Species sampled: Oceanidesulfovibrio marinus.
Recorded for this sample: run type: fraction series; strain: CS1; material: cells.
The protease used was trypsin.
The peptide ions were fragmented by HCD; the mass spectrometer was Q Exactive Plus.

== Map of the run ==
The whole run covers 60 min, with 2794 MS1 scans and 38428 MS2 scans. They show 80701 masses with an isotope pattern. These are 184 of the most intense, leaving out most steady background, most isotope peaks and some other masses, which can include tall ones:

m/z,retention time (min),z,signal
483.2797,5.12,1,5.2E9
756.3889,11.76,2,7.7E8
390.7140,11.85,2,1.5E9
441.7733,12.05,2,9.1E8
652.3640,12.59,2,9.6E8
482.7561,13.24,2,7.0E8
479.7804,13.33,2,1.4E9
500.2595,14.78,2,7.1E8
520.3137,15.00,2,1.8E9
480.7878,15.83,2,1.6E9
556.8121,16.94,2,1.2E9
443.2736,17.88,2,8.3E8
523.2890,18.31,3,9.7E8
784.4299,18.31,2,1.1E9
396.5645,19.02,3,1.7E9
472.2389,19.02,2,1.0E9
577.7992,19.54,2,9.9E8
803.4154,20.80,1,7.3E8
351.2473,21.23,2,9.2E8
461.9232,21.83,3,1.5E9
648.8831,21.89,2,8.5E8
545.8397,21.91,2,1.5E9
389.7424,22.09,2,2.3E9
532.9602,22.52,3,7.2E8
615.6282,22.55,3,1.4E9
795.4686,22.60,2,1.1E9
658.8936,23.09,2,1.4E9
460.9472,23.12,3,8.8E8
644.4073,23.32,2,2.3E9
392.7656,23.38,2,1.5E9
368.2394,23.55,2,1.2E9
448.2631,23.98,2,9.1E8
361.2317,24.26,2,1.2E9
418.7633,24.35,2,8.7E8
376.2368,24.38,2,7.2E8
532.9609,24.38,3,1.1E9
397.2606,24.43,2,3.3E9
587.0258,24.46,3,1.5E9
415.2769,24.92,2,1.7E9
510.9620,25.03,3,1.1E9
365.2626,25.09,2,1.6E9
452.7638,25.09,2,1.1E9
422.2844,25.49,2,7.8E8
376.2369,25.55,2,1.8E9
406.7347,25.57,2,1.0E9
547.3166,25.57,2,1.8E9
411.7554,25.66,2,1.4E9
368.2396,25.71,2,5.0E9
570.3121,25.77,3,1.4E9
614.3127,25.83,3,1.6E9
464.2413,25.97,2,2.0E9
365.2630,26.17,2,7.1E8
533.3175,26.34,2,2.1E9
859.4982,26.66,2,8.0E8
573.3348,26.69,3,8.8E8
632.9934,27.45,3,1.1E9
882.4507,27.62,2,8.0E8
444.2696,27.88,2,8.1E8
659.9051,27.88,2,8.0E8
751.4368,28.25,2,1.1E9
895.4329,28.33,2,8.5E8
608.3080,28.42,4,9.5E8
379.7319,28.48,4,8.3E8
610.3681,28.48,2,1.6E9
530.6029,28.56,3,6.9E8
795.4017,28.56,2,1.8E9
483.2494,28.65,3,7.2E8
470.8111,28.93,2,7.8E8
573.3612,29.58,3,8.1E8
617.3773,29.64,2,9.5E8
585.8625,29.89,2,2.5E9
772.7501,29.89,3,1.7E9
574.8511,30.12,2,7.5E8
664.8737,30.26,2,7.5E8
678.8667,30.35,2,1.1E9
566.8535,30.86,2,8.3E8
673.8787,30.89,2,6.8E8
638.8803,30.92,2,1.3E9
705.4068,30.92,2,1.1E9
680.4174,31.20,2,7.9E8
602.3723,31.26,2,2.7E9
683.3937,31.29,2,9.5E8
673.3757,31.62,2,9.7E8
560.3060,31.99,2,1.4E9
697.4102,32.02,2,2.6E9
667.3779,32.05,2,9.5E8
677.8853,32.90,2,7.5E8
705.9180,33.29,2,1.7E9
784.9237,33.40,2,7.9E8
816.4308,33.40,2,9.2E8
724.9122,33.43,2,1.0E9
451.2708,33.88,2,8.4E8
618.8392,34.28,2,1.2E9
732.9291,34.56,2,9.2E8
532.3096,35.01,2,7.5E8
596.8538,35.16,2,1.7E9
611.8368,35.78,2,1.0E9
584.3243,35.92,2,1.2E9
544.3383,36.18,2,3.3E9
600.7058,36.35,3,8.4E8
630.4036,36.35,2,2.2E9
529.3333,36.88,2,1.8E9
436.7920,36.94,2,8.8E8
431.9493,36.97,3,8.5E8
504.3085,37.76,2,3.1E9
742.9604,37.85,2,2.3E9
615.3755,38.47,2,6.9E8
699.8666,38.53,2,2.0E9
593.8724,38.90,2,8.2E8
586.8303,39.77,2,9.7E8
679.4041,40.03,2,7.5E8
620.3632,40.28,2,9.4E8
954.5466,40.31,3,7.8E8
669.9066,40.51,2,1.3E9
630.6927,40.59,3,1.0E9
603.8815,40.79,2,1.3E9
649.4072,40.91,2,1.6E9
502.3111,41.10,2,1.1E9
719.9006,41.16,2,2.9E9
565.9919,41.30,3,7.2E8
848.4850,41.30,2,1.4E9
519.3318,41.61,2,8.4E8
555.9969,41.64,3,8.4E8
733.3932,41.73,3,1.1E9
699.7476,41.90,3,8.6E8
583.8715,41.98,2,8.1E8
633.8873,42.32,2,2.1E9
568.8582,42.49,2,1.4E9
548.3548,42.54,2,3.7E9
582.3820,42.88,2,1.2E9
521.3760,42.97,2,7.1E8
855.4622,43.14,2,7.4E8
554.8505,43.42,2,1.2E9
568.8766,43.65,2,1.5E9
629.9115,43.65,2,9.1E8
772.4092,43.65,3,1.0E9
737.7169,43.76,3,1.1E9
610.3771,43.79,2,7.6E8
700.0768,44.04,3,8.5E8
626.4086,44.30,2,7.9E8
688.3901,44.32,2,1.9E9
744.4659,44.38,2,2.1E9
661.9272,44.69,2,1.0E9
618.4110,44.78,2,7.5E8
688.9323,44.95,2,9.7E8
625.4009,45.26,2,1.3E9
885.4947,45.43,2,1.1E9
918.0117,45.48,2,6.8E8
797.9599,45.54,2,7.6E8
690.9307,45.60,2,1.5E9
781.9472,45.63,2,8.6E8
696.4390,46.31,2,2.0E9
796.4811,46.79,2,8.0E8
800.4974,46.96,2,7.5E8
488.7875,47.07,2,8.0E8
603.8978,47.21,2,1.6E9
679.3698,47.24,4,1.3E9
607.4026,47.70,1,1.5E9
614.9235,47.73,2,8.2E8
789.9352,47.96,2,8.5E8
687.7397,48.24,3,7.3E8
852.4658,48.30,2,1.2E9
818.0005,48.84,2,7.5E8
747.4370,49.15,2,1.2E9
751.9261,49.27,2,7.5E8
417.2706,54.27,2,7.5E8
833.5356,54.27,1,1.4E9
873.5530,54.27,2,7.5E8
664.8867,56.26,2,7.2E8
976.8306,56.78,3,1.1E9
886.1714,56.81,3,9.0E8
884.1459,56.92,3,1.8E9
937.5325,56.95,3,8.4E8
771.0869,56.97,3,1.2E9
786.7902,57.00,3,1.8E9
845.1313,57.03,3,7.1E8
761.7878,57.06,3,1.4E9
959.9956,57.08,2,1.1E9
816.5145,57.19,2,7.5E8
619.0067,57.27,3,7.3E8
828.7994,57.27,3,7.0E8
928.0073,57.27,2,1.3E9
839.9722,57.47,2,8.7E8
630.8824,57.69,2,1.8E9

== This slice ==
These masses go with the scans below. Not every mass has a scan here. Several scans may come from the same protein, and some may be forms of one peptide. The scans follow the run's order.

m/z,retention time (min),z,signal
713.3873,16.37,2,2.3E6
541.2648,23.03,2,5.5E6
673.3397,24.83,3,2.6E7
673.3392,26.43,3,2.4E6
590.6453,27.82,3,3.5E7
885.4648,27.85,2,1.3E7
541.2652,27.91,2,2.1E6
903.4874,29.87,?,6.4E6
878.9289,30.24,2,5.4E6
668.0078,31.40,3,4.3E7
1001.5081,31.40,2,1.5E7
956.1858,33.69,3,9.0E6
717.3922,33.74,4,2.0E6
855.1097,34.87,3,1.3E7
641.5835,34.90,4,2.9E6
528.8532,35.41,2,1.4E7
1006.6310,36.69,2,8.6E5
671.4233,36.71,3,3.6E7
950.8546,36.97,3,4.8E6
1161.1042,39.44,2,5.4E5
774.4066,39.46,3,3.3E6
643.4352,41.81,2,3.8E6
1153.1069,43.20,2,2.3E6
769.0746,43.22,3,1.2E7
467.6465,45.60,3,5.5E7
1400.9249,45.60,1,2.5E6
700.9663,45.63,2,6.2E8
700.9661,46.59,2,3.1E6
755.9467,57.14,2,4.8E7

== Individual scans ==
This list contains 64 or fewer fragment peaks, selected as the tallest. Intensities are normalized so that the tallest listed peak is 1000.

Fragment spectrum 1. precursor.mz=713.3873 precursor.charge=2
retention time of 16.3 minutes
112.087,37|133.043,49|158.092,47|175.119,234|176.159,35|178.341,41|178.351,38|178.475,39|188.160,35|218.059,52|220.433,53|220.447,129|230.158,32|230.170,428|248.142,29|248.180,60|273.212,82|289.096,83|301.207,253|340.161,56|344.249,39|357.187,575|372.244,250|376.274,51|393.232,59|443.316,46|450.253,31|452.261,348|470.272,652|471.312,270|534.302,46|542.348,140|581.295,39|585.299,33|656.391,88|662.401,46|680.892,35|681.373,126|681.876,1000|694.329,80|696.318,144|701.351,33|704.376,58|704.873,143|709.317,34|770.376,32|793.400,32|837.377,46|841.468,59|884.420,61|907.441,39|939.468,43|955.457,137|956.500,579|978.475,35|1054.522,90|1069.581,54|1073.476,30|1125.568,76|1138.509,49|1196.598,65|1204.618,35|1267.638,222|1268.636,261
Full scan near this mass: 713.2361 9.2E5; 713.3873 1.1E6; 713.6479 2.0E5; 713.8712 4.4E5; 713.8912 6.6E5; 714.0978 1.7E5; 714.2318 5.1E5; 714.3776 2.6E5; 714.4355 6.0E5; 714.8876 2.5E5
Best candidate: (tmt)-AAVANGQDIE(-h2o)AR
Posterior probability: 0.90
Interpreted peaks: 112.087 -> R-NH3 immonium | 158.092 -> y1-NH3 | 175.119 -> y1 | 230.170 -> intact tag | 273.212 -> a1 | 301.207 -> b1 | 340.161 -> y3-NH3 | 344.249 -> a2 | 357.187 -> y3 | 372.244 -> b2 | 443.316 -> a3 | 452.261 -> y4-H2O | 470.272 -> y4 | 471.312 -> b3 | 542.348 -> b4 | 585.299 -> y5 | 656.391 -> b5 | 704.376 -> prec-H2O^2 | 704.873 -> prec-NH3^2 | 770.376 -> y7 | 841.468 -> b7 | 884.420 -> y8 | 939.468 -> b8-NH3 | 955.457 -> y9 | 956.500 -> b8 | 1054.522 -> y10 | 1069.581 -> b9 | 1125.568 -> y11

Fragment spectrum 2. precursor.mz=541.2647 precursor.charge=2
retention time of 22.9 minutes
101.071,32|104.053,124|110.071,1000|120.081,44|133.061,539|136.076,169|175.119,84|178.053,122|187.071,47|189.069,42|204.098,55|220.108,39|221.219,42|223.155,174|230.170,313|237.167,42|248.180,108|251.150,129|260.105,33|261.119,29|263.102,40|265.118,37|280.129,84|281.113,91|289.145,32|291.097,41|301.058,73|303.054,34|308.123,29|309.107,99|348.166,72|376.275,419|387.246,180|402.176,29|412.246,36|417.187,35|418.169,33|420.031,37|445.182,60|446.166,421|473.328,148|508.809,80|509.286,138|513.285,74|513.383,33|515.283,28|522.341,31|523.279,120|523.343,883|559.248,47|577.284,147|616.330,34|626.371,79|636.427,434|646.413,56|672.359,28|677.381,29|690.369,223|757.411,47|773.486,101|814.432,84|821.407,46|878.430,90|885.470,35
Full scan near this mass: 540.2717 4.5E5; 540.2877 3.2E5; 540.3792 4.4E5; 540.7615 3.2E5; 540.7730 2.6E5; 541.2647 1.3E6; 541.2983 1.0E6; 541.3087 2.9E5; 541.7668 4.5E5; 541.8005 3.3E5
Best candidate: (tmt)-M(ox)AEIMGAN
Posterior probability: 0.99
Interpreted peaks: 104.053 -> M immonium | 133.061 -> y1 | 187.071 -> y2-NH3 | 204.098 -> y2 | 230.170 -> intact tag | 261.119 -> y3 | 513.285 -> b3-CH4SO | 577.284 -> b3 | 626.371 -> b4-CH4SO | 672.359 -> b4-H2O | 690.369 -> b4 | 757.411 -> b5-CH4SO | 814.432 -> b6-CH4SO | 821.407 -> b5 | 878.430 -> b6 | 885.470 -> b7-CH4SO

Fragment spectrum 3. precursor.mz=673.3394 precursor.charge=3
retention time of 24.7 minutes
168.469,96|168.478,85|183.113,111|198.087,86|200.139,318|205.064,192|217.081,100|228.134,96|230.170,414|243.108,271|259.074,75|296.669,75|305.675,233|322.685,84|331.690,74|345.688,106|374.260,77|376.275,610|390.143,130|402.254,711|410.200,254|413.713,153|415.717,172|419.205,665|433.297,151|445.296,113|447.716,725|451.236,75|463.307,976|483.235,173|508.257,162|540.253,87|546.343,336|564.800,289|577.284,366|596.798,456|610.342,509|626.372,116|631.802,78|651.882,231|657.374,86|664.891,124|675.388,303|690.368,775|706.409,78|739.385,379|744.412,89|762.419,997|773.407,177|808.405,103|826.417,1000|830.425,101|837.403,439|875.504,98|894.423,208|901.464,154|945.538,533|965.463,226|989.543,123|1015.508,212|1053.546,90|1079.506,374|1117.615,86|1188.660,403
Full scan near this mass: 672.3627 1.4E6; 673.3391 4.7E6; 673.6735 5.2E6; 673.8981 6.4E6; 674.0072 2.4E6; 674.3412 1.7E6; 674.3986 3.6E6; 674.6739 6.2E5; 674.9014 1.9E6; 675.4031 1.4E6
Best candidate: (tmt)-M(diox)AEIMGANISEM(ox)SK(tmt)
Posterior probability: 0.65
Runners-up: (tmt)-MAEIM(diox)GANISEM(ox)SK(tmt) (prob. 0.20)
Interpreted peaks (first sequence): 230.170 -> intact tag | 243.108 -> internal GAN | 296.669 -> y3-H2O^2 | 305.675 -> y3^2 | 376.275 -> y1 | 413.713 -> y5^2 | 445.296 -> y2-H2O | 463.307 -> y2 | 546.343 -> y3-CH4SO | 610.342 -> y3 | 675.388 -> y4-CH4SO | 739.385 -> y4 | 762.419 -> y5-CH4SO | 808.405 -> y5-H2O | 826.417 -> y5 | 837.403 -> b5 | 875.504 -> y6-CH4SO | 894.423 -> b6 | 965.463 -> b7 | 989.543 -> y7-CH4SO | 1053.546 -> y7 | 1079.506 -> b8

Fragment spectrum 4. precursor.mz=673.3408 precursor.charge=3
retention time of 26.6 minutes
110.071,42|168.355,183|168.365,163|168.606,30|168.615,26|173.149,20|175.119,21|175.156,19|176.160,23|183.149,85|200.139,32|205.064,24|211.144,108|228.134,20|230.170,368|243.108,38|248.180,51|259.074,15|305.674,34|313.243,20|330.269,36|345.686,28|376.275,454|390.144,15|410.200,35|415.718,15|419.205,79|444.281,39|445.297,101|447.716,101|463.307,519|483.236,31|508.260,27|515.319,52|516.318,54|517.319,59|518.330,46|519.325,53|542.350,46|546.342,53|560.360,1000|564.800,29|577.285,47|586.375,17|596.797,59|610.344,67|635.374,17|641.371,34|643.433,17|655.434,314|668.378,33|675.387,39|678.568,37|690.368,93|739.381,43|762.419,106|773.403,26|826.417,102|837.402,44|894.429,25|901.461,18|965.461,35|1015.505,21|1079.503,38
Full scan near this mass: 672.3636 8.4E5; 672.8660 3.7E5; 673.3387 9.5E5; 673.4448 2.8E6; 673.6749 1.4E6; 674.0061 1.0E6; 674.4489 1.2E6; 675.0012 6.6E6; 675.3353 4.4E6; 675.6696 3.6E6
Best candidate: (tmt)-MAEIM(diox)GANISEM(ox)SK(tmt)
Posterior probability: 0.45
Runners-up: (tmt)-M(diox)AEIMGANISEM(ox)SK(tmt) (prob. 0.45)
Interpreted peaks (first sequence): 230.170 -> intact tag | 243.108 -> internal GAN | 305.674 -> y3^2 | 376.275 -> y1 | 445.297 -> y2-H2O | 463.307 -> y2 | 546.342 -> y3-CH4SO | 610.344 -> y3 | 675.387 -> y4-CH4SO | 739.381 -> y4 | 762.419 -> y5-CH4SO | 826.417 -> y5 | 837.402 -> b5 | 894.429 -> b6 | 965.461 -> b7 | 1079.503 -> b8

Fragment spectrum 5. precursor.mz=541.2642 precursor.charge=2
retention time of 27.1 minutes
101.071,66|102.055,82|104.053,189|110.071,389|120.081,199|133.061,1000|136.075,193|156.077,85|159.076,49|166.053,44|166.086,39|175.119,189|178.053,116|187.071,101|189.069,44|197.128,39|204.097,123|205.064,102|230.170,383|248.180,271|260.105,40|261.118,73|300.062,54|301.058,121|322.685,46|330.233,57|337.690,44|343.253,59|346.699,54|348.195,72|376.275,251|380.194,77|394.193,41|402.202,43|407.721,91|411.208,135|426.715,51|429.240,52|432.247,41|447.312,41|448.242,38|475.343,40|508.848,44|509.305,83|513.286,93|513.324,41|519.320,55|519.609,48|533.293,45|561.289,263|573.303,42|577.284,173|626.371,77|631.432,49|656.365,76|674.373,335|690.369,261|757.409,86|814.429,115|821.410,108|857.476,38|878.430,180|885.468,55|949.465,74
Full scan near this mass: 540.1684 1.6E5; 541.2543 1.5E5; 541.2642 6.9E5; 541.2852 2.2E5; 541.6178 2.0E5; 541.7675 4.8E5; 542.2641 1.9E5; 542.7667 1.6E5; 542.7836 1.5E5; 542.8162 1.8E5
Same precursor as scan 2, but 4 min later. A modification may sit on another residue here, which would move the fragments between the two sites. Shared peaks include scan 2's b5, b6, y1, y2 and y3.
Best candidate: (tmt)-MAEIM(ox)GAN
Posterior probability: 0.95
Interpreted peaks: 102.055 -> E immonium | 104.053 -> M immonium | 133.061 -> y1 | 187.071 -> y2-NH3 | 204.097 -> y2 | 230.170 -> intact tag | 261.118 -> y3 | 432.247 -> b2 | 533.293 -> a3 | 561.289 -> b3 | 656.365 -> b4-H2O | 674.373 -> b4 | 757.409 -> b5-CH4SO | 814.429 -> b6-CH4SO | 821.410 -> b5 | 878.430 -> b6 | 885.468 -> b7-CH4SO | 949.465 -> b7

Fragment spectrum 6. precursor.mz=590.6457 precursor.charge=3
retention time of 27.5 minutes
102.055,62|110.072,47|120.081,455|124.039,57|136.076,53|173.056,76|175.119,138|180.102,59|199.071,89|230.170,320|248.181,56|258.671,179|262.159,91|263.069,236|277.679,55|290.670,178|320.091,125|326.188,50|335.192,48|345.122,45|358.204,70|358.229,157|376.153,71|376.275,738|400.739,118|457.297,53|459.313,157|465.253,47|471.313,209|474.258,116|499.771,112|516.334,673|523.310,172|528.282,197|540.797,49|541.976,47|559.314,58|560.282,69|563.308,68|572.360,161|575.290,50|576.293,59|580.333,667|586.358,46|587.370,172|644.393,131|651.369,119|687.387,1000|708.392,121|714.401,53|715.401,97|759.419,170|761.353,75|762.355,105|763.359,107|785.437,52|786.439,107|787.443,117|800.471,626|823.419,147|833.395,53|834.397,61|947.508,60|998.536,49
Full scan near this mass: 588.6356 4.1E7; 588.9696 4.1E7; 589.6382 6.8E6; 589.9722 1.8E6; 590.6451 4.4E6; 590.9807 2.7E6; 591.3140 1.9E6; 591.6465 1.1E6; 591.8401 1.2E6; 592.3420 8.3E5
Best candidate: (tmt)-QITDLM(ox)DGAGM(ox)K(tmt)
Posterior probability: 0.99
Interpreted peaks: 173.056 -> internal DG | 230.170 -> intact tag | 258.671 -> y3-CH4SO^2 | 262.159 -> y2^2 | 263.069 -> internal M(ox)D | 290.670 -> y3^2 | 320.091 -> internal M(ox)DG | 326.188 -> y4^2 | 358.229 -> b1 | 376.153 -> internal DLM(ox) | 376.275 -> y1 | 459.313 -> y2-CH4SO | 471.313 -> b2 | 516.334 -> y3-CH4SO | 523.310 -> y2 | 563.308 -> y3-NH3 | 572.360 -> b3 | 580.333 -> y3 | 587.370 -> y4-CH4SO | 644.393 -> y5-CH4SO | 651.369 -> y4 | 687.387 -> b4 | 708.392 -> y5 | 759.419 -> y6-CH4SO | 800.471 -> b5 | 823.419 -> y6 | 947.508 -> b6 | 998.536 -> b7-CH4SO

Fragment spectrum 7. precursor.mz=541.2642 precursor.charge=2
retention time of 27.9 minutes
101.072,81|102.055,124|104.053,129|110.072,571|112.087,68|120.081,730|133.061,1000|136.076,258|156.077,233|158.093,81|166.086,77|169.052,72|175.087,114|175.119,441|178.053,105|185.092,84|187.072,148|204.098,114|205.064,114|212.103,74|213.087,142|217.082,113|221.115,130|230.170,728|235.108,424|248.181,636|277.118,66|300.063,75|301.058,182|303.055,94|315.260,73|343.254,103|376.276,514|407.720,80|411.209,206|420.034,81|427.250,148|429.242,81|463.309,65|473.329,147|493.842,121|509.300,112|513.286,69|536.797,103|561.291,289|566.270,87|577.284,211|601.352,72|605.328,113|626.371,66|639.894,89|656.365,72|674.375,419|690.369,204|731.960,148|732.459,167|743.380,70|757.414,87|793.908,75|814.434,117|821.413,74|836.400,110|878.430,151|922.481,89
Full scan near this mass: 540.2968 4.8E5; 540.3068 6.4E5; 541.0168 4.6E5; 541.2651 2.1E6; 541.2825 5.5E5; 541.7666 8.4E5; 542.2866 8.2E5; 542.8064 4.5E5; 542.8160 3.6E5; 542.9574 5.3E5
The same precursor as scan 5. Shared peaks include that scan's b3, b4, b5, b6, y1 and y2.
Best candidate: (tmt)-MAEIM(ox)GAN
Posterior probability: 0.90
Runners-up: (tmt)-M(ox)AEIMGAN (prob. 0.05)
Interpreted peaks (first sequence): 102.055 -> E immonium | 104.053 -> M immonium | 133.061 -> y1 | 187.072 -> y2-NH3 | 204.098 -> y2 | 230.170 -> intact tag | 561.291 -> b3 | 656.365 -> b4-H2O | 674.375 -> b4 | 757.414 -> b5-CH4SO | 814.434 -> b6-CH4SO | 821.413 -> b5 | 878.430 -> b6

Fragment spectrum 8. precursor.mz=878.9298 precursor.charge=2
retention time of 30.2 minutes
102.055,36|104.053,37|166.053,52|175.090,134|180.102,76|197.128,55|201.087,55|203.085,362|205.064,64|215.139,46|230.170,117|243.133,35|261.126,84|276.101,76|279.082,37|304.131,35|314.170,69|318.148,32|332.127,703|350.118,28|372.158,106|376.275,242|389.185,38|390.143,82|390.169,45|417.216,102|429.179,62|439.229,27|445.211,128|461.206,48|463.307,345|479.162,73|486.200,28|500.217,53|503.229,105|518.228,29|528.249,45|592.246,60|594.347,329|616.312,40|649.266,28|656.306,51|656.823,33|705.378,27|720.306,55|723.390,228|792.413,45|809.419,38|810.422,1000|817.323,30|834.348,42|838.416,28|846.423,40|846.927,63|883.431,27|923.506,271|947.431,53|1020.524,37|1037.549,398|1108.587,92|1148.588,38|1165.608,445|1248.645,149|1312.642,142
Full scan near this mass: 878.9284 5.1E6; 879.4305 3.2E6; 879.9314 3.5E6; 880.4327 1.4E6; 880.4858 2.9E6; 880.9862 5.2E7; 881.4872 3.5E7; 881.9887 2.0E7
Best candidate: MAEIM(ox)GANISEMSK(tmt)
Posterior probability: 0.99
Interpreted peaks: 102.055 -> E immonium | 104.053 -> M immonium | 175.090 -> a2 | 201.087 -> internal AE | 203.085 -> b2 | 205.064 -> internal M(ox)G | 215.139 -> internal EI-CO | 230.170 -> intact tag | 243.133 -> internal EI | 261.126 -> internal IM(ox) | 276.101 -> internal M(ox)GA | 304.131 -> a3 | 314.170 -> internal AEI | 318.148 -> internal IM(ox)G | 332.127 -> b3 | 372.158 -> internal EIM(ox)-H2O | 376.275 -> y1 | 389.185 -> internal IM(ox)GA | 390.143 -> internal M(ox)GAN | 390.169 -> internal EIM(ox) | 417.216 -> a4 | 445.211 -> b4 | 461.206 -> internal AEIM(ox) | 463.307 -> y2 | 528.249 -> b5-CH4SO | 592.246 -> b5 | 594.347 -> y3 | 649.266 -> b6 | 656.306 -> b7-CH4SO | 656.823 -> y10^2 | 705.378 -> y4-H2O | 720.306 -> b7 | 723.390 -> y4 | 792.413 -> y5-H2O | 810.422 -> y5 | 817.323 -> b8-NH3 | 834.348 -> b8 | 846.927 -> prec-CH4SO^2 | 883.431 -> b9-CH4SO | 923.506 -> y6 | 947.431 -> b9 | 1020.524 -> y7-NH3 | 1037.549 -> y7 | 1108.587 -> y8 | 1148.588 -> y9-NH3 | 1165.608 -> y9 | 1248.645 -> y10-CH4SO | 1312.642 -> y10

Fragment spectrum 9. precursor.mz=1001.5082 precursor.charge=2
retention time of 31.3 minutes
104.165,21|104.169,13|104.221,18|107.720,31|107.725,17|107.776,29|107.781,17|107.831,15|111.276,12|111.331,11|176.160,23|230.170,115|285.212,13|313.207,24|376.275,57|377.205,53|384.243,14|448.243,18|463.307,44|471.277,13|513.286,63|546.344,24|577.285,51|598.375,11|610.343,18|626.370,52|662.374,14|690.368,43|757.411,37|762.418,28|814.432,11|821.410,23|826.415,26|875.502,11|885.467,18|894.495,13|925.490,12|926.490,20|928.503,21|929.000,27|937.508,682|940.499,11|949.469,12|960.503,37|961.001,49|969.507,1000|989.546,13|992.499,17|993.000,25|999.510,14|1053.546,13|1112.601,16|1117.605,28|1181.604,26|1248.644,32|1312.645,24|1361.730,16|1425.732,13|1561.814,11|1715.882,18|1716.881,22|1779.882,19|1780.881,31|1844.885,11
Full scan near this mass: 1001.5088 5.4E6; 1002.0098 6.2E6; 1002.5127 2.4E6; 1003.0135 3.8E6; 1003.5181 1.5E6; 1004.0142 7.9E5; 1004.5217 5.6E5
Compared with scan 8, the neutral mass is about 245.16 Da heavier. Shared peaks include scan 8's y1, y2 and y10. Moved by the same mass: scan 8's b2 to 448.243, b3 to 577.285, b4 to 690.368.
Best candidate: (tmt)-M(ox)AEIMGANISEM(ox)SK(tmt)
Posterior probability: 0.90
Interpreted peaks: 230.170 -> intact tag | 376.275 -> y1 | 377.205 -> b1 | 384.243 -> b2-CH4SO | 448.243 -> b2 | 463.307 -> y2 | 513.286 -> b3-CH4SO | 546.344 -> y3-CH4SO | 577.285 -> b3 | 610.343 -> y3 | 626.370 -> b4-CH4SO | 662.374 -> a4 | 690.368 -> b4 | 757.411 -> b5-CH4SO | 762.418 -> y5-CH4SO | 814.432 -> b6-CH4SO | 821.410 -> b5 | 826.415 -> y5 | 875.502 -> y6-CH4SO | 885.467 -> b7-CH4SO | 949.469 -> b7 | 969.507 -> prec-CH4SO^2 | 989.546 -> y7-CH4SO | 992.499 -> prec-H2O^2 | 993.000 -> prec-NH3^2 | 999.510 -> b8-CH4SO | 1053.546 -> y7 | 1112.601 -> b9-CH4SO | 1117.605 -> y9-CH4SO | 1181.604 -> y9 | 1248.644 -> y10-CH4SO | 1312.645 -> y10 | 1361.730 -> y11-CH4SO | 1425.732 -> y11 | 1561.814 -> y13-CH4SO

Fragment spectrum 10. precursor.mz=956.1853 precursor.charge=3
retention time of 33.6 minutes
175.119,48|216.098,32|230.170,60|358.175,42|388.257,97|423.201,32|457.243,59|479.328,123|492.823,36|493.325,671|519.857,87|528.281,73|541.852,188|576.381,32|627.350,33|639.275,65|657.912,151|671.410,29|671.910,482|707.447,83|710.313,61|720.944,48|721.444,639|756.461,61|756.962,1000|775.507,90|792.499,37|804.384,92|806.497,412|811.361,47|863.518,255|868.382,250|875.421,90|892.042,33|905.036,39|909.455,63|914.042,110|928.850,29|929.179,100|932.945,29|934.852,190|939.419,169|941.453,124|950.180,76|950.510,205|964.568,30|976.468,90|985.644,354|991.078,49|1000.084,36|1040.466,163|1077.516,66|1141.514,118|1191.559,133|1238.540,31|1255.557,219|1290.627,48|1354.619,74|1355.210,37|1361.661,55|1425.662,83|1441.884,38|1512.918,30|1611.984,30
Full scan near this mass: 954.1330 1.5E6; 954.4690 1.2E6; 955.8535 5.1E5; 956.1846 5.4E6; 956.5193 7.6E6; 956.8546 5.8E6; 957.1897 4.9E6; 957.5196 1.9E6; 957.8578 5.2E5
Best candidate: (tmt)-STK(tmt)PLPPYVAVNTTAGTASEM(ox)TR
Posterior probability: 0.99
Interpreted peaks: 175.119 -> y1 | 216.098 -> internal NT | 230.170 -> intact tag | 358.175 -> internal PPY | 388.257 -> b3^2 | 423.201 -> y3 | 457.243 -> internal PPYV | 493.325 -> b5^2 | 528.281 -> internal PPYVA | 541.852 -> b6^2 | 627.350 -> internal PPYVAV | 639.275 -> y5 | 671.910 -> b8^2 | 710.313 -> y6 | 721.444 -> b9^2 | 756.962 -> b10^2 | 775.507 -> b3 | 804.384 -> y8-CH4SO | 806.497 -> b11^2 | 811.361 -> y7 | 863.518 -> b12^2 | 868.382 -> y8 | 875.421 -> y9-CH4SO | 905.036 -> b13-H2O^2 | 909.455 -> y18-CH4SO^2 | 914.042 -> b13^2 | 932.945 -> y18-NH3^2 | 934.852 -> prec-CH4SO^3 | 939.419 -> y9 | 941.453 -> y18^2 | 950.180 -> prec-H2O^3 | 950.510 -> prec-NH3^3 | 964.568 -> b14^2 | 976.468 -> y10-CH4SO | 985.644 -> b5 | 991.078 -> b15-H2O^2 | 1000.084 -> b15^2 | 1040.466 -> y10 | 1077.516 -> y11-CH4SO | 1141.514 -> y11 | 1191.559 -> y12-CH4SO | 1238.540 -> y12-NH3 | 1255.557 -> y12 | 1290.627 -> y13-CH4SO | 1354.619 -> y13 | 1361.661 -> y14-CH4SO | 1425.662 -> y14 | 1441.884 -> b9 | 1512.918 -> b10 | 1611.984 -> b11

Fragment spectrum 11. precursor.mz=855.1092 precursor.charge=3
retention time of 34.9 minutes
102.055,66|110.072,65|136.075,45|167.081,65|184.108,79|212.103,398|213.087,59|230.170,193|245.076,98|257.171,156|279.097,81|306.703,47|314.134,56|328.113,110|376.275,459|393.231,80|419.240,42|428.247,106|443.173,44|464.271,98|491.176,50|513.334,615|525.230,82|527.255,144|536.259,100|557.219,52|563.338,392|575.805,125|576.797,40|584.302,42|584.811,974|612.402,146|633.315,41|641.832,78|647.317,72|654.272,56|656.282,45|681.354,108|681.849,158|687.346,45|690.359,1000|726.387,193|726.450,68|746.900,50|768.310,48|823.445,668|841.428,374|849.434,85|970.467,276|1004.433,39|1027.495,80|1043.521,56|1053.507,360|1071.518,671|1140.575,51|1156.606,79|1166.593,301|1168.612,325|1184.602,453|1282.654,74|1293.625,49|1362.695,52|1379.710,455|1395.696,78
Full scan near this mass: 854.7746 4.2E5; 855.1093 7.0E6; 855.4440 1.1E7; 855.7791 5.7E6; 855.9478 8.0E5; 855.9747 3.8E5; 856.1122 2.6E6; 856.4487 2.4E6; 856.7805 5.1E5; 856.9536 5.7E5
Best candidate: (tmt)-YAVYDETIPNPTDENVHK(tmt)
Posterior probability: 0.99
Interpreted peaks: 102.055 -> E immonium | 110.072 -> H immonium | 136.075 -> Y immonium | 184.108 -> internal PN-CO | 212.103 -> internal PN | 230.170 -> intact tag | 245.076 -> internal DE | 257.171 -> y2^2 | 279.097 -> internal YD | 306.703 -> y3^2 | 314.134 -> internal PTD | 376.275 -> y1 | 393.231 -> b1 | 419.240 -> y5-H2O^2 | 428.247 -> y5^2 | 443.173 -> internal PTDE | 464.271 -> b2 | 513.334 -> y2 | 525.230 -> internal PNPTD | 557.219 -> internal PTDEN | 563.338 -> b3 | 575.805 -> y8-H2O^2 | 584.811 -> y8^2 | 612.402 -> y3 | 633.315 -> y9-NH3^2 | 641.832 -> y9^2 | 654.272 -> internal PNPTDE | 681.354 -> y10-H2O^2 | 681.849 -> y10-NH3^2 | 690.359 -> y10^2 | 726.450 -> y4 | 746.900 -> y11^2 | 841.428 -> b5 | 849.434 -> prec-NH3^3 | 970.467 -> b6 | 1043.521 -> a7 | 1053.507 -> b7-H2O | 1071.518 -> b7 | 1156.606 -> a8 | 1166.593 -> b8-H2O | 1168.612 -> y8 | 1184.602 -> b8 | 1282.654 -> y9 | 1379.710 -> y10 | 1395.696 -> b10

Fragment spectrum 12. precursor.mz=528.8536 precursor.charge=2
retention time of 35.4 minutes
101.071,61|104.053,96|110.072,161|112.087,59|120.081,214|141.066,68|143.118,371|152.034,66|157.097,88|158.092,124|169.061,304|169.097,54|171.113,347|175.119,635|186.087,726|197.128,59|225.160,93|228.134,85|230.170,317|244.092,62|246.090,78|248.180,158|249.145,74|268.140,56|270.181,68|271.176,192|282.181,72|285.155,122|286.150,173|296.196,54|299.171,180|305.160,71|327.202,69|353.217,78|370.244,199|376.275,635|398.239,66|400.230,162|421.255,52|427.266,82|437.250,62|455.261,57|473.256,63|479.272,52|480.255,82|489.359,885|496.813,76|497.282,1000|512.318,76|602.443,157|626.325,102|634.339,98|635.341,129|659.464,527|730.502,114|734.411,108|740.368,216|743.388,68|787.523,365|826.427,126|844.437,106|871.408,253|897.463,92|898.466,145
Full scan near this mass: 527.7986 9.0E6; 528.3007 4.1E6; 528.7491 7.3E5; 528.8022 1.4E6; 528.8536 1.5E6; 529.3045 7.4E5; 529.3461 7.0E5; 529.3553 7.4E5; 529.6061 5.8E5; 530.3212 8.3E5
Best candidate: GIVGAGILK(tmt)
Posterior probability: 0.99
Interpreted peaks: 143.118 -> a2 | 171.113 -> b2 | 186.087 -> internal GAG | 228.134 -> internal VGA | 230.170 -> intact tag | 270.181 -> b3 | 285.155 -> internal VGAG | 299.171 -> internal GAGI | 327.202 -> b4 | 370.244 -> a5 | 376.275 -> y1 | 398.239 -> b5 | 427.266 -> a6 | 437.250 -> b6-H2O | 455.261 -> b6 | 489.359 -> y2 | 602.443 -> y3 | 659.464 -> y4 | 730.502 -> y5 | 787.523 -> y6

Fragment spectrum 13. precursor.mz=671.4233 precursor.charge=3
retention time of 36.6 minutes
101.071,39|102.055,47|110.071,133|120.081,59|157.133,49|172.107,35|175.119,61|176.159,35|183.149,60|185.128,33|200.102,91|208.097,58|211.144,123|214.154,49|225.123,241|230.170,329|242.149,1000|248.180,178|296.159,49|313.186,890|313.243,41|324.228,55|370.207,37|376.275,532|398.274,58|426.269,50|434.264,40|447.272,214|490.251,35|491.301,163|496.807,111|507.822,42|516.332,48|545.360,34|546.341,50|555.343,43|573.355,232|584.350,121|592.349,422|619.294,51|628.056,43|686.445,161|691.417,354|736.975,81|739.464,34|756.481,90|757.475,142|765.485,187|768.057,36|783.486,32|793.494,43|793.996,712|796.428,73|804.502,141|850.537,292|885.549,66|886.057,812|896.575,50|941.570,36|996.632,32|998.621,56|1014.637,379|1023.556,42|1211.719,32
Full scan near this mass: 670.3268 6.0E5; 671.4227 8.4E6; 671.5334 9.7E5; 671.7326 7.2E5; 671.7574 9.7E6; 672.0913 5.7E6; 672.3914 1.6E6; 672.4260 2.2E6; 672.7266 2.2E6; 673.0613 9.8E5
Best candidate: IQALGGTK(tmt)PLIVTDK(tmt)
Posterior probability: 0.99
Interpreted peaks: 101.071 -> Q immonium | 157.133 -> internal AL-CO | 172.107 -> internal QA-CO | 183.149 -> internal PL-CO | 185.128 -> internal AL | 200.102 -> internal QA | 211.144 -> internal PL | 214.154 -> a2 | 225.123 -> b2-NH3 | 230.170 -> intact tag | 242.149 -> b2 | 296.159 -> b3-NH3 | 313.186 -> b3 | 324.228 -> internal PLI | 370.207 -> internal QALG | 376.275 -> y1 | 398.274 -> a4 | 426.269 -> b4 | 491.301 -> y2 | 507.822 -> y7^2 | 516.332 -> internal GTK(tmt) | 573.355 -> internal GGTK(tmt) | 592.349 -> y3 | 686.445 -> y8^2 | 691.417 -> y4 | 736.975 -> y9^2 | 756.481 -> y10-H2O^2 | 765.485 -> y10^2 | 793.996 -> y11^2 | 804.502 -> y5 | 850.537 -> y12^2 | 886.057 -> y13^2 | 941.570 -> y14-NH3^2 | 996.632 -> y7-H2O | 998.621 -> b8 | 1014.637 -> y7

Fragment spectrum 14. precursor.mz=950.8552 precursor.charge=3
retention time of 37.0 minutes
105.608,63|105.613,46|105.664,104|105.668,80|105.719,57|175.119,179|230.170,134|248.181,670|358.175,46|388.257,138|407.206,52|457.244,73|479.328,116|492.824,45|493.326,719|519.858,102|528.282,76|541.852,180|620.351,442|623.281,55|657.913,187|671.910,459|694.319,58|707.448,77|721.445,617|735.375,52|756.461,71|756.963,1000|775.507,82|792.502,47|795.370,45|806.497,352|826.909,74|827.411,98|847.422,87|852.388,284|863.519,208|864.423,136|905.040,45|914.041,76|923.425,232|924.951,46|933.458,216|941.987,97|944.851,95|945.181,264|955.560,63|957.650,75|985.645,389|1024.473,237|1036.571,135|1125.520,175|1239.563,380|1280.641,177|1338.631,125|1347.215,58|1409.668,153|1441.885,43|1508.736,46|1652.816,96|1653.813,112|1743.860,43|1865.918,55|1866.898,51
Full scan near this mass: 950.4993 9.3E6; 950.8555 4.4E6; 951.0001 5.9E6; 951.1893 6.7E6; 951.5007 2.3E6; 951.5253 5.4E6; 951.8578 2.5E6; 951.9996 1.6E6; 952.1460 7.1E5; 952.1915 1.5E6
Relative to scan 10, this peptide measures about 15.99 Da lighter. The peaks in common include scan 10's b8^2, b9, b9^2, b10^2, b11^2, b12^2, b13^2 and y1. Shifted by that mass: that scan's y3 to 407.206, y5 to 623.281, y6 to 694.319, y7 to 795.370, y8 to 852.388.
Best candidate: (tmt)-STK(tmt)PLPPYVAVNTTAGTASEMTR
Posterior probability: 0.99
Interpreted peaks: 175.119 -> y1 | 230.170 -> intact tag | 358.175 -> internal PPY | 388.257 -> b3^2 | 407.206 -> y3 | 457.244 -> internal PPYV | 493.326 -> b5^2 | 528.282 -> internal PPYVA | 541.852 -> b6^2 | 623.281 -> y5 | 671.910 -> b8^2 | 694.319 -> y6 | 721.445 -> b9^2 | 756.963 -> b10^2 | 775.507 -> b3 | 795.370 -> y7 | 806.497 -> b11^2 | 852.388 -> y8 | 863.519 -> b12^2 | 905.040 -> b13-H2O^2 | 914.041 -> b13^2 | 923.425 -> y9 | 924.951 -> y18-NH3^2 | 933.458 -> y18^2 | 944.851 -> prec-H2O^3 | 945.181 -> prec-NH3^3 | 955.560 -> b14-H2O^2 | 957.650 -> a5 | 985.645 -> b5 | 1024.473 -> y10 | 1125.520 -> y11 | 1239.563 -> y12 | 1338.631 -> y13 | 1409.668 -> y14 | 1441.885 -> b9 | 1508.736 -> y15 | 1865.918 -> y18

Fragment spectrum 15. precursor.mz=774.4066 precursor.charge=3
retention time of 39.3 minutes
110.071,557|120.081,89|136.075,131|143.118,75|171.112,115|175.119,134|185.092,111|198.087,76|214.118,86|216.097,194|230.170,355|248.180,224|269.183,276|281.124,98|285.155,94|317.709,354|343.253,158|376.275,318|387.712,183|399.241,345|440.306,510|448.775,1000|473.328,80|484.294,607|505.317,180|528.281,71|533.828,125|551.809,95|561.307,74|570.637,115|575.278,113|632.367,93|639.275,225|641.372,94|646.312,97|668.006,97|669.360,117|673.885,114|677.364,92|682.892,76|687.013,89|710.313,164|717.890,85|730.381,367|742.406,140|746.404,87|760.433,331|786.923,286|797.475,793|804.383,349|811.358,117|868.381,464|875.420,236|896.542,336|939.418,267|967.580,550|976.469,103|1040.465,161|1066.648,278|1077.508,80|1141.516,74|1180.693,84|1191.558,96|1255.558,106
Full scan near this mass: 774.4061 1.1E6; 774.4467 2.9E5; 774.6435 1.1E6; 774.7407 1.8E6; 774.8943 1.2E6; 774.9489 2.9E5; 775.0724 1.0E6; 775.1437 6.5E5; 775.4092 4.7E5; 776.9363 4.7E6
Against scan 10, this peptide measures about 545.34 Da lighter. Recurring here: scan 10's y5, y6, y7, y8, y9, y10, y11 and y12. Shifted by that mass: that scan's b5 to 440.306 (b2 here), b9 to 896.542 (b6 here), b10 to 967.580 (b7 here), b11 to 1066.648 (b8 here).
Best candidate: (tmt)-PLPPYVAVNTTAGTASEM(ox)TR
Posterior probability: 0.99
Interpreted peaks: 136.075 -> Y immonium | 175.119 -> y1 | 230.170 -> intact tag | 285.155 -> internal AVN | 440.306 -> b2 | 528.281 -> internal PPYVA | 575.278 -> y5-CH4SO | 639.275 -> y5 | 646.312 -> y6-CH4SO | 710.313 -> y6 | 797.475 -> b5 | 804.383 -> y8-CH4SO | 811.358 -> y7 | 868.381 -> y8 | 875.420 -> y9-CH4SO | 896.542 -> b6 | 939.418 -> y9 | 967.580 -> b7 | 976.469 -> y10-CH4SO | 1040.465 -> y10 | 1066.648 -> b8 | 1077.508 -> y11-CH4SO | 1141.516 -> y11 | 1180.693 -> b9 | 1191.558 -> y12-CH4SO | 1255.558 -> y12

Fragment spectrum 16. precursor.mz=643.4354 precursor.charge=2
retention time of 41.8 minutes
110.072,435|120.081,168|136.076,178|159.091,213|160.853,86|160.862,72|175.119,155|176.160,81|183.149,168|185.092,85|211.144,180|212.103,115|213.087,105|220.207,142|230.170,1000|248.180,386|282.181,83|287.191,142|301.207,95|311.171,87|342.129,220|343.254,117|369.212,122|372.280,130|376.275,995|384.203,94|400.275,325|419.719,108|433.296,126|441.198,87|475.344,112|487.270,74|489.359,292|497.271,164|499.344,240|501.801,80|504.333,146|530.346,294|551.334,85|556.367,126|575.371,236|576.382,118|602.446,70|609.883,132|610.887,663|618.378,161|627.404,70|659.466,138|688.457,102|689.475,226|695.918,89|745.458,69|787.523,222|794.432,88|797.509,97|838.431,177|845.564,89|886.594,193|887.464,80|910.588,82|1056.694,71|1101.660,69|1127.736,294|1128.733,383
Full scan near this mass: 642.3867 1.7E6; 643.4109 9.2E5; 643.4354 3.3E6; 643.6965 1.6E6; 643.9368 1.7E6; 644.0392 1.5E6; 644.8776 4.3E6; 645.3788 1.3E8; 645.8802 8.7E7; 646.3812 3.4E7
Against scan 12, the neutral mass is about 229.16 Da heavier. The peaks in common include scan 12's y1, y2, y3, y4 and y6. Shifted by that mass: that scan's b2 to 400.275, b3 to 499.344, b4 to 556.367, b5 to 627.404.
Best candidate: (tmt)-GIVGAGILK(tmt)
Posterior probability: 0.99
Interpreted peaks: 230.170 -> intact tag | 287.191 -> b1 | 372.280 -> a2 | 376.275 -> y1 | 400.275 -> b2 | 489.359 -> y2 | 499.344 -> b3 | 556.367 -> b4 | 602.446 -> y3 | 627.404 -> b5 | 659.466 -> y4 | 787.523 -> y6 | 797.509 -> b7 | 886.594 -> y7 | 910.588 -> b8

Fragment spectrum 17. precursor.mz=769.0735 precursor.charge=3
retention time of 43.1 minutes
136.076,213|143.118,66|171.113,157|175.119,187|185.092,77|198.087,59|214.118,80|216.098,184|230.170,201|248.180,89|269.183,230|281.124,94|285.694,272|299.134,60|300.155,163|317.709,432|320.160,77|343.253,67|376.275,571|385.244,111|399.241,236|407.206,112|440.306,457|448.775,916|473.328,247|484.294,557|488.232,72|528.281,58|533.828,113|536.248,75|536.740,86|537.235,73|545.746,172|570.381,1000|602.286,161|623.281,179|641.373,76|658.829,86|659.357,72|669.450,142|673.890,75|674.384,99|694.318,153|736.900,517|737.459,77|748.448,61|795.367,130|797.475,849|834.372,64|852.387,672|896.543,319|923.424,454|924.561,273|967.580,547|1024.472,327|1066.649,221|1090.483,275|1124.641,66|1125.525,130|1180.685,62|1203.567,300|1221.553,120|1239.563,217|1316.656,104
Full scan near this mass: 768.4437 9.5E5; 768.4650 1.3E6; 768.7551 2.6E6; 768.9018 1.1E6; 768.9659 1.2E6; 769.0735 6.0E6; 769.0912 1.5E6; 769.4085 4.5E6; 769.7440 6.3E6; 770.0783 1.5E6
Against scan 15, the neutral mass is about 16.00 Da lighter. Recurring here: that scan's b2, b5, b6, b7, b8, b9 and y1. Moved by the same mass: that scan's y5 to 623.281, y6 to 694.318, y7 to 795.367, y8 to 852.387, y9 to 923.424.
Best candidate: (tmt)-PLPPYVAVNTTAGTASEMTR
Posterior probability: 0.99
Interpreted peaks: 136.076 -> Y immonium | 175.119 -> y1 | 230.170 -> intact tag | 407.206 -> y3 | 440.306 -> b2 | 528.281 -> internal PPYVA | 536.248 -> y4 | 623.281 -> y5 | 694.318 -> y6 | 795.367 -> y7 | 797.475 -> b5 | 834.372 -> y8-H2O | 852.387 -> y8 | 896.543 -> b6 | 923.424 -> y9 | 967.580 -> b7 | 1024.472 -> y10 | 1066.649 -> b8 | 1125.525 -> y11 | 1180.685 -> b9 | 1221.553 -> y12-H2O | 1239.563 -> y12

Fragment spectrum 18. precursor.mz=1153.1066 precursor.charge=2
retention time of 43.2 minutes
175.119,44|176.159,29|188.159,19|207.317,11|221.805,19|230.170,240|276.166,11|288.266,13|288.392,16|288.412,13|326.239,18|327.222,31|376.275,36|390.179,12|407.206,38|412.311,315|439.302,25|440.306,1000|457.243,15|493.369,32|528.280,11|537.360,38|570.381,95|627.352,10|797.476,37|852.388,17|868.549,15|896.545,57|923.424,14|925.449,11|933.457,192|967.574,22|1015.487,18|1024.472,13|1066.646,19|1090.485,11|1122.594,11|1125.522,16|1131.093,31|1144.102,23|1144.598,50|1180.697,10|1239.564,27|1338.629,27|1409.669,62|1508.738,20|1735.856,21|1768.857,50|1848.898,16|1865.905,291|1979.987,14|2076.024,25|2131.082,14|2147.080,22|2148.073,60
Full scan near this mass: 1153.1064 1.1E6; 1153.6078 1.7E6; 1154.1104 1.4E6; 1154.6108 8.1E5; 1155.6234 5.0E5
Same neutral mass as scan 17, at another charge and at about the same time. The peaks in common include that scan's b9, y1, y3, y8, y9, y10, y11 and y12.
Best candidate: (tmt)-PLPPYVAVNTTAGTASEMTR
Posterior probability: 0.99
Interpreted peaks: 175.119 -> y1 | 230.170 -> intact tag | 276.166 -> y2 | 327.222 -> b1 | 390.179 -> y3-NH3 | 407.206 -> y3 | 412.311 -> a2 | 440.306 -> b2 | 457.243 -> internal PPYV | 528.280 -> internal PPYVA | 537.360 -> b3 | 627.352 -> internal PPYVAV | 797.476 -> b5 | 852.388 -> y8 | 868.549 -> a6 | 896.545 -> b6 | 923.424 -> y9 | 933.457 -> y18^2 | 967.574 -> b7 | 1024.472 -> y10 | 1066.646 -> b8 | 1125.522 -> y11 | 1144.102 -> prec-H2O^2 | 1144.598 -> prec-NH3^2 | 1180.697 -> b9 | 1239.564 -> y12 | 1338.629 -> y13 | 1409.669 -> y14 | 1508.738 -> y15 | 1768.857 -> y17 | 1865.905 -> y18 | 2131.082 -> b19

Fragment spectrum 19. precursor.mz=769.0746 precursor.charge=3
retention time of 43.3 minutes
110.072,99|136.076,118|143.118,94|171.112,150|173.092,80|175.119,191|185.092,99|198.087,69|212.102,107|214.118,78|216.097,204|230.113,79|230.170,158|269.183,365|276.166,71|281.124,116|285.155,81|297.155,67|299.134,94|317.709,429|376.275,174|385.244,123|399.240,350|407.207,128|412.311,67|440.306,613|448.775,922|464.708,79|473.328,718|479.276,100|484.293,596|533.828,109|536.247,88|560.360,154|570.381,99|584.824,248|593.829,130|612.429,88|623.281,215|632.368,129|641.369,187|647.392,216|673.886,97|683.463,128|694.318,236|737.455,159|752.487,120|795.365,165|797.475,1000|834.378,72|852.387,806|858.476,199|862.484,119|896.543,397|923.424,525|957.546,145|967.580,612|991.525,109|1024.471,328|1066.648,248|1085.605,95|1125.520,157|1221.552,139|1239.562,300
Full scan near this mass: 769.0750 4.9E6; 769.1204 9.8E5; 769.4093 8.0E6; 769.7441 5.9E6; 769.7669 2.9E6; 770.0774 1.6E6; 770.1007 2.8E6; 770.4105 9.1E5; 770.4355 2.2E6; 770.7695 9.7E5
The same precursor as scan 17 and at about the same time. Recurring here: that scan's y5, y6, y7, y8, y9, y10, y11 and y12.
Best candidate: (tmt)-PLPPYVAVNTTAGTASEMTR
Posterior probability: 0.99
Interpreted peaks: 136.076 -> Y immonium | 143.118 -> internal VA-CO | 171.112 -> internal VA | 173.092 -> internal TA | 175.119 -> y1 | 198.087 -> internal NT-H2O | 212.102 -> internal TAG-H2O | 214.118 -> internal VN | 216.097 -> internal NT | 230.113 -> internal TAG | 230.170 -> intact tag | 276.166 -> y2 | 285.155 -> internal AVN | 407.207 -> y3 | 412.311 -> a2 | 440.306 -> b2 | 536.247 -> y4 | 623.281 -> y5 | 694.318 -> y6 | 795.365 -> y7 | 797.475 -> b5 | 834.378 -> y8-H2O | 852.387 -> y8 | 896.543 -> b6 | 923.424 -> y9 | 967.580 -> b7 | 1024.471 -> y10 | 1066.648 -> b8 | 1125.520 -> y11 | 1221.552 -> y12-H2O | 1239.562 -> y12

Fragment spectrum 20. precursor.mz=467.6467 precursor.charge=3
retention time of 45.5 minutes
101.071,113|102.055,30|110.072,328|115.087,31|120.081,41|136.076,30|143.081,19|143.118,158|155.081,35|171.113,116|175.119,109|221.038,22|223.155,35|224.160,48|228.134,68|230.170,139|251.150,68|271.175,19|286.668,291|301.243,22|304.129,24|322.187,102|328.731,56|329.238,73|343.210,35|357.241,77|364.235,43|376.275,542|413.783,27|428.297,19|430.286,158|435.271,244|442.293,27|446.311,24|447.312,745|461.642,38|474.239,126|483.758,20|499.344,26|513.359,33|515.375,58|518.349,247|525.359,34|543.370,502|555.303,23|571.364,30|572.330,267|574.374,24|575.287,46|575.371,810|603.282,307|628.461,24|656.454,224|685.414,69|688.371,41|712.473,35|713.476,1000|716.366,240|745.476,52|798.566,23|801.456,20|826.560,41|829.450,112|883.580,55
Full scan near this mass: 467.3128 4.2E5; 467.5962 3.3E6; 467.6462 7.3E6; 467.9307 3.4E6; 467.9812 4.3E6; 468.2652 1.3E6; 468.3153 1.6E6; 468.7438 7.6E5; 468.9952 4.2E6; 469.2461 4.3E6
Best candidate: (tmt)-VTLIGIGAAK(tmt)
Posterior probability: 0.99
Interpreted peaks: 115.087 -> internal AA-CO | 143.081 -> internal AA | 143.118 -> internal IG-CO | 171.113 -> internal IG | 224.160 -> y2^2 | 228.134 -> internal GIG | 230.170 -> intact tag | 301.243 -> a1 | 329.238 -> b1 | 376.275 -> y1 | 430.286 -> b2 | 447.312 -> y2 | 461.642 -> prec-H2O^3 | 515.375 -> a3 | 518.349 -> y3 | 525.359 -> b3-H2O | 543.370 -> b3 | 575.371 -> y4 | 628.461 -> a4 | 656.454 -> b4 | 713.476 -> b5 | 745.476 -> y6 | 798.566 -> a6 | 826.560 -> b6 | 883.580 -> b7

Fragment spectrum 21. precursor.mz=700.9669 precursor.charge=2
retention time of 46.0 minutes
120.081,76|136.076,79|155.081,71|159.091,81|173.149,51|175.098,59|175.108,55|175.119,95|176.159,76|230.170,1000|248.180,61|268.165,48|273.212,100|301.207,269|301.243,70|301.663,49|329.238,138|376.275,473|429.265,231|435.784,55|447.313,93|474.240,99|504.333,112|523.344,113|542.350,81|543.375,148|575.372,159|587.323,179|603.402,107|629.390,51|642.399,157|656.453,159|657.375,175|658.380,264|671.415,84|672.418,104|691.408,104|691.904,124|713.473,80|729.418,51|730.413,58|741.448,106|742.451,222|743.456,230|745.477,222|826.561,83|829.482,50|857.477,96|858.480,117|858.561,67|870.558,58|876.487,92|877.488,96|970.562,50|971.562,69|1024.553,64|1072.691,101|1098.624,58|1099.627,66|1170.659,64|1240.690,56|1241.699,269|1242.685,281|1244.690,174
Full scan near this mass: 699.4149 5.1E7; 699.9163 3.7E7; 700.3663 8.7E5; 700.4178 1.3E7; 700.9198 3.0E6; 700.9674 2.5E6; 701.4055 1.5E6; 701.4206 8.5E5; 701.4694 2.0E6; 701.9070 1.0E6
The same neutral mass as scan 20, at another charge. The peaks in common include scan 20's b3, b4, b5, b6, y1, y2, y4 and y6.
Best candidate: (tmt)-VTLIGIGAAK(tmt)
Posterior probability: 0.99
Interpreted peaks: 230.170 -> intact tag | 301.243 -> a1 | 329.238 -> b1 | 376.275 -> y1 | 447.313 -> y2 | 543.375 -> b3 | 575.372 -> y4 | 656.453 -> b4 | 713.473 -> b5 | 745.477 -> y6 | 826.561 -> b6 | 858.561 -> y7 | 1072.691 -> y9

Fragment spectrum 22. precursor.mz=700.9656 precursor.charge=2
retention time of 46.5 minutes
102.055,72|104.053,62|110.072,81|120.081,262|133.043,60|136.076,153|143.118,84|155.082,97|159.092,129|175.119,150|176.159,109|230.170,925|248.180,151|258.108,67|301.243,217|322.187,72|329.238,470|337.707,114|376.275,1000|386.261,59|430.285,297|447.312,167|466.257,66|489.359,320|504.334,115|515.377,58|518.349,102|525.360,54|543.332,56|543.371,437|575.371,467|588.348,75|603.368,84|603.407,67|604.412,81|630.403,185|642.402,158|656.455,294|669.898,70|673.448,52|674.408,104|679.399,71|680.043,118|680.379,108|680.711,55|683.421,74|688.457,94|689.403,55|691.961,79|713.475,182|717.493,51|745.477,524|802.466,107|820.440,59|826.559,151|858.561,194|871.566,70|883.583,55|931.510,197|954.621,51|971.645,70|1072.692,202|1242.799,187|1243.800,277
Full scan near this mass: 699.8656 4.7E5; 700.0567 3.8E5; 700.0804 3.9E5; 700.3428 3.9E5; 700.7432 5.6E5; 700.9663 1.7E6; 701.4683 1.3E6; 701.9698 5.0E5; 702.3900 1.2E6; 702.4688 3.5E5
The same neutral mass as scan 20, at another charge. Recurring here: that scan's b5, b6, b7, y1, y2, y3, y4 and y6.
Best candidate: (tmt)-VTLIGIGAAK(tmt)
Posterior probability: 0.99
Interpreted peaks: 230.170 -> intact tag | 301.243 -> a1 | 329.238 -> b1 | 376.275 -> y1 | 430.285 -> b2 | 447.312 -> y2 | 515.377 -> a3 | 518.349 -> y3 | 525.360 -> b3-H2O | 543.371 -> b3 | 575.371 -> y4 | 656.455 -> b4 | 688.457 -> y5 | 691.961 -> prec-H2O^2 | 713.475 -> b5 | 745.477 -> y6 | 826.559 -> b6 | 858.561 -> y7 | 883.583 -> b7 | 954.621 -> b8 | 971.645 -> y8 | 1072.692 -> y9

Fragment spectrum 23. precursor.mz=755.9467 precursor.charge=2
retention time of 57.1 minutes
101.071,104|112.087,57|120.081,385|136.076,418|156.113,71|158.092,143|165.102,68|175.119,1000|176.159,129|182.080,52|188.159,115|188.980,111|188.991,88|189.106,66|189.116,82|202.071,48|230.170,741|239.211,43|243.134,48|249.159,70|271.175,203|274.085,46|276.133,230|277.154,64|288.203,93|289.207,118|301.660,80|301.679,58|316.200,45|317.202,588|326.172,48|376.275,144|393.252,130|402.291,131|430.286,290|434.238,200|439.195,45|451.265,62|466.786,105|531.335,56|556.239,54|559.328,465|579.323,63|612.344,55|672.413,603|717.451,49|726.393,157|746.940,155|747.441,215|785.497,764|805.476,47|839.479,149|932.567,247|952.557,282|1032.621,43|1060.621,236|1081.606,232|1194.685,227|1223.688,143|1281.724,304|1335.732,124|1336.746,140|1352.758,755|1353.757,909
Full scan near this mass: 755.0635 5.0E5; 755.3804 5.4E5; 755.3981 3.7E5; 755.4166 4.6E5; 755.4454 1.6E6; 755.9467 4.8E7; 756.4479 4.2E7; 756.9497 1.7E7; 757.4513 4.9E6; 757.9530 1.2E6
Best candidate: (tmt)-SIELIFQYLR
Posterior probability: 0.99
Interpreted peaks: 101.071 -> Q immonium | 112.087 -> R-NH3 immonium | 120.081 -> F immonium | 136.076 -> Y immonium | 158.092 -> y1-NH3 | 175.119 -> y1 | 230.170 -> intact tag | 243.134 -> internal IE | 249.159 -> internal YL-CO | 271.175 -> y2-NH3 | 276.133 -> internal FQ | 277.154 -> internal YL | 288.203 -> y2 | 289.207 -> a1 | 317.202 -> b1 | 402.291 -> a2 | 430.286 -> b2 | 434.238 -> y3-NH3 | 439.195 -> internal FQY | 451.265 -> y3 | 531.335 -> a3 | 559.328 -> b3 | 579.323 -> y4 | 672.413 -> b4 | 726.393 -> y5 | 746.940 -> prec-H2O^2 | 747.441 -> prec-H2O^2+i | 785.497 -> b5 | 839.479 -> y6 | 932.567 -> b6 | 952.557 -> y7 | 1032.621 -> a7 | 1060.621 -> b7 | 1081.606 -> y8 | 1194.685 -> y9 | 1223.688 -> b8

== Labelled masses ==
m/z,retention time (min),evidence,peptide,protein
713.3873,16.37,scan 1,(tmt)-AAVANGQDIE(-h2o)AR,Iron-containing alcohol dehydrogenase (A0A6P1Z9T4)
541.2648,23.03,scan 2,(tmt)-M(ox)AEIMGAN,Iron-containing alcohol dehydrogenase (A0A6P1Z9T4)
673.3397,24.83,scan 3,(tmt)-M(diox)AEIMGANISEM(ox)SK(tmt) (site uncertain),Iron-containing alcohol dehydrogenase (A0A6P1Z9T4)
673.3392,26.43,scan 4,(tmt)-MAEIM(diox)GANISEM(ox)SK(tmt) (site uncertain),Iron-containing alcohol dehydrogenase (A0A6P1Z9T4)
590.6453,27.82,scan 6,(tmt)-QITDLM(ox)DGAGM(ox)K(tmt),Iron-containing alcohol dehydrogenase (A0A6P1Z9T4)
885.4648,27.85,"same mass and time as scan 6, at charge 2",(tmt)-QITDLM(ox)DGAGM(ox)K(tmt),Iron-containing alcohol dehydrogenase (A0A6P1Z9T4)
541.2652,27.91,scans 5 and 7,(tmt)-MAEIM(ox)GAN,Iron-containing alcohol dehydrogenase (A0A6P1Z9T4)
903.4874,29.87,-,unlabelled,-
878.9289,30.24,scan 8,MAEIM(ox)GANISEMSK(tmt),Iron-containing alcohol dehydrogenase (A0A6P1Z9T4)
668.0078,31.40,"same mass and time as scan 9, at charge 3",(tmt)-M(ox)AEIMGANISEM(ox)SK(tmt),Iron-containing alcohol dehydrogenase (A0A6P1Z9T4)
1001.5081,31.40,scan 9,(tmt)-M(ox)AEIMGANISEM(ox)SK(tmt),Iron-containing alcohol dehydrogenase (A0A6P1Z9T4)
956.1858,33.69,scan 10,(tmt)-STK(tmt)PLPPYVAVNTTAGTASEM(ox)TR,Iron-containing alcohol dehydrogenase (A0A6P1Z9T4)
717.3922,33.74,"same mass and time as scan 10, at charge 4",(tmt)-STK(tmt)PLPPYVAVNTTAGTASEM(ox)TR,Iron-containing alcohol dehydrogenase (A0A6P1Z9T4)
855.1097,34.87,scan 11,(tmt)-YAVYDETIPNPTDENVHK(tmt),Iron-containing alcohol dehydrogenase (A0A6P1Z9T4)
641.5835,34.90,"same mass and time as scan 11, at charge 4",(tmt)-YAVYDETIPNPTDENVHK(tmt),Iron-containing alcohol dehydrogenase (A0A6P1Z9T4)
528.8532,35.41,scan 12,GIVGAGILK(tmt),Iron-containing alcohol dehydrogenase (A0A6P1Z9T4)
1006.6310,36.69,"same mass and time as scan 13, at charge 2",IQALGGTK(tmt)PLIVTDK(tmt),Iron-containing alcohol dehydrogenase (A0A6P1Z9T4)
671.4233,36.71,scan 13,IQALGGTK(tmt)PLIVTDK(tmt),Iron-containing alcohol dehydrogenase (A0A6P1Z9T4)
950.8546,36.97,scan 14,(tmt)-STK(tmt)PLPPYVAVNTTAGTASEMTR,Iron-containing alcohol dehydrogenase (A0A6P1Z9T4)
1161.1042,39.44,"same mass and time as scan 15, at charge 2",(tmt)-PLPPYVAVNTTAGTASEM(ox)TR,Iron-containing alcohol dehydrogenase (A0A6P1Z9T4)
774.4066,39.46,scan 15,(tmt)-PLPPYVAVNTTAGTASEM(ox)TR,Iron-containing alcohol dehydrogenase (A0A6P1Z9T4)
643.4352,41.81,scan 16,(tmt)-GIVGAGILK(tmt),Iron-containing alcohol dehydrogenase (A0A6P1Z9T4)
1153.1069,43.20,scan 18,(tmt)-PLPPYVAVNTTAGTASEMTR,Iron-containing alcohol dehydrogenase (A0A6P1Z9T4)
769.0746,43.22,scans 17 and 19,(tmt)-PLPPYVAVNTTAGTASEMTR,Iron-containing alcohol dehydrogenase (A0A6P1Z9T4)
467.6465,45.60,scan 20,(tmt)-VTLIGIGAAK(tmt),Iron-containing alcohol dehydrogenase (A0A6P1Z9T4)
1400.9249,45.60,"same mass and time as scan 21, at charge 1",(tmt)-VTLIGIGAAK(tmt),Iron-containing alcohol dehydrogenase (A0A6P1Z9T4)
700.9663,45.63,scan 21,(tmt)-VTLIGIGAAK(tmt),Iron-containing alcohol dehydrogenase (A0A6P1Z9T4)
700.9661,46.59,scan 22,(tmt)-VTLIGIGAAK(tmt),Iron-containing alcohol dehydrogenase (A0A6P1Z9T4)
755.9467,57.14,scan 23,(tmt)-SIELIFQYLR,Iron-containing alcohol dehydrogenase (A0A6P1Z9T4)

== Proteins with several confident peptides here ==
- Scans 1, 2, 3, 4, 5, 6, 7, 8, 9, 10, 11, 12, 13, 14, 15, 16, 17, 18, 19, 20, 21, 22 and 23: 11 peptides of Iron-containing alcohol dehydrogenase (DQK91_21595, A0A6P1Z9T4). These scans cover residues 15-24, 30-83, 130-152, 223-244 and 307-320 of its 393 residues.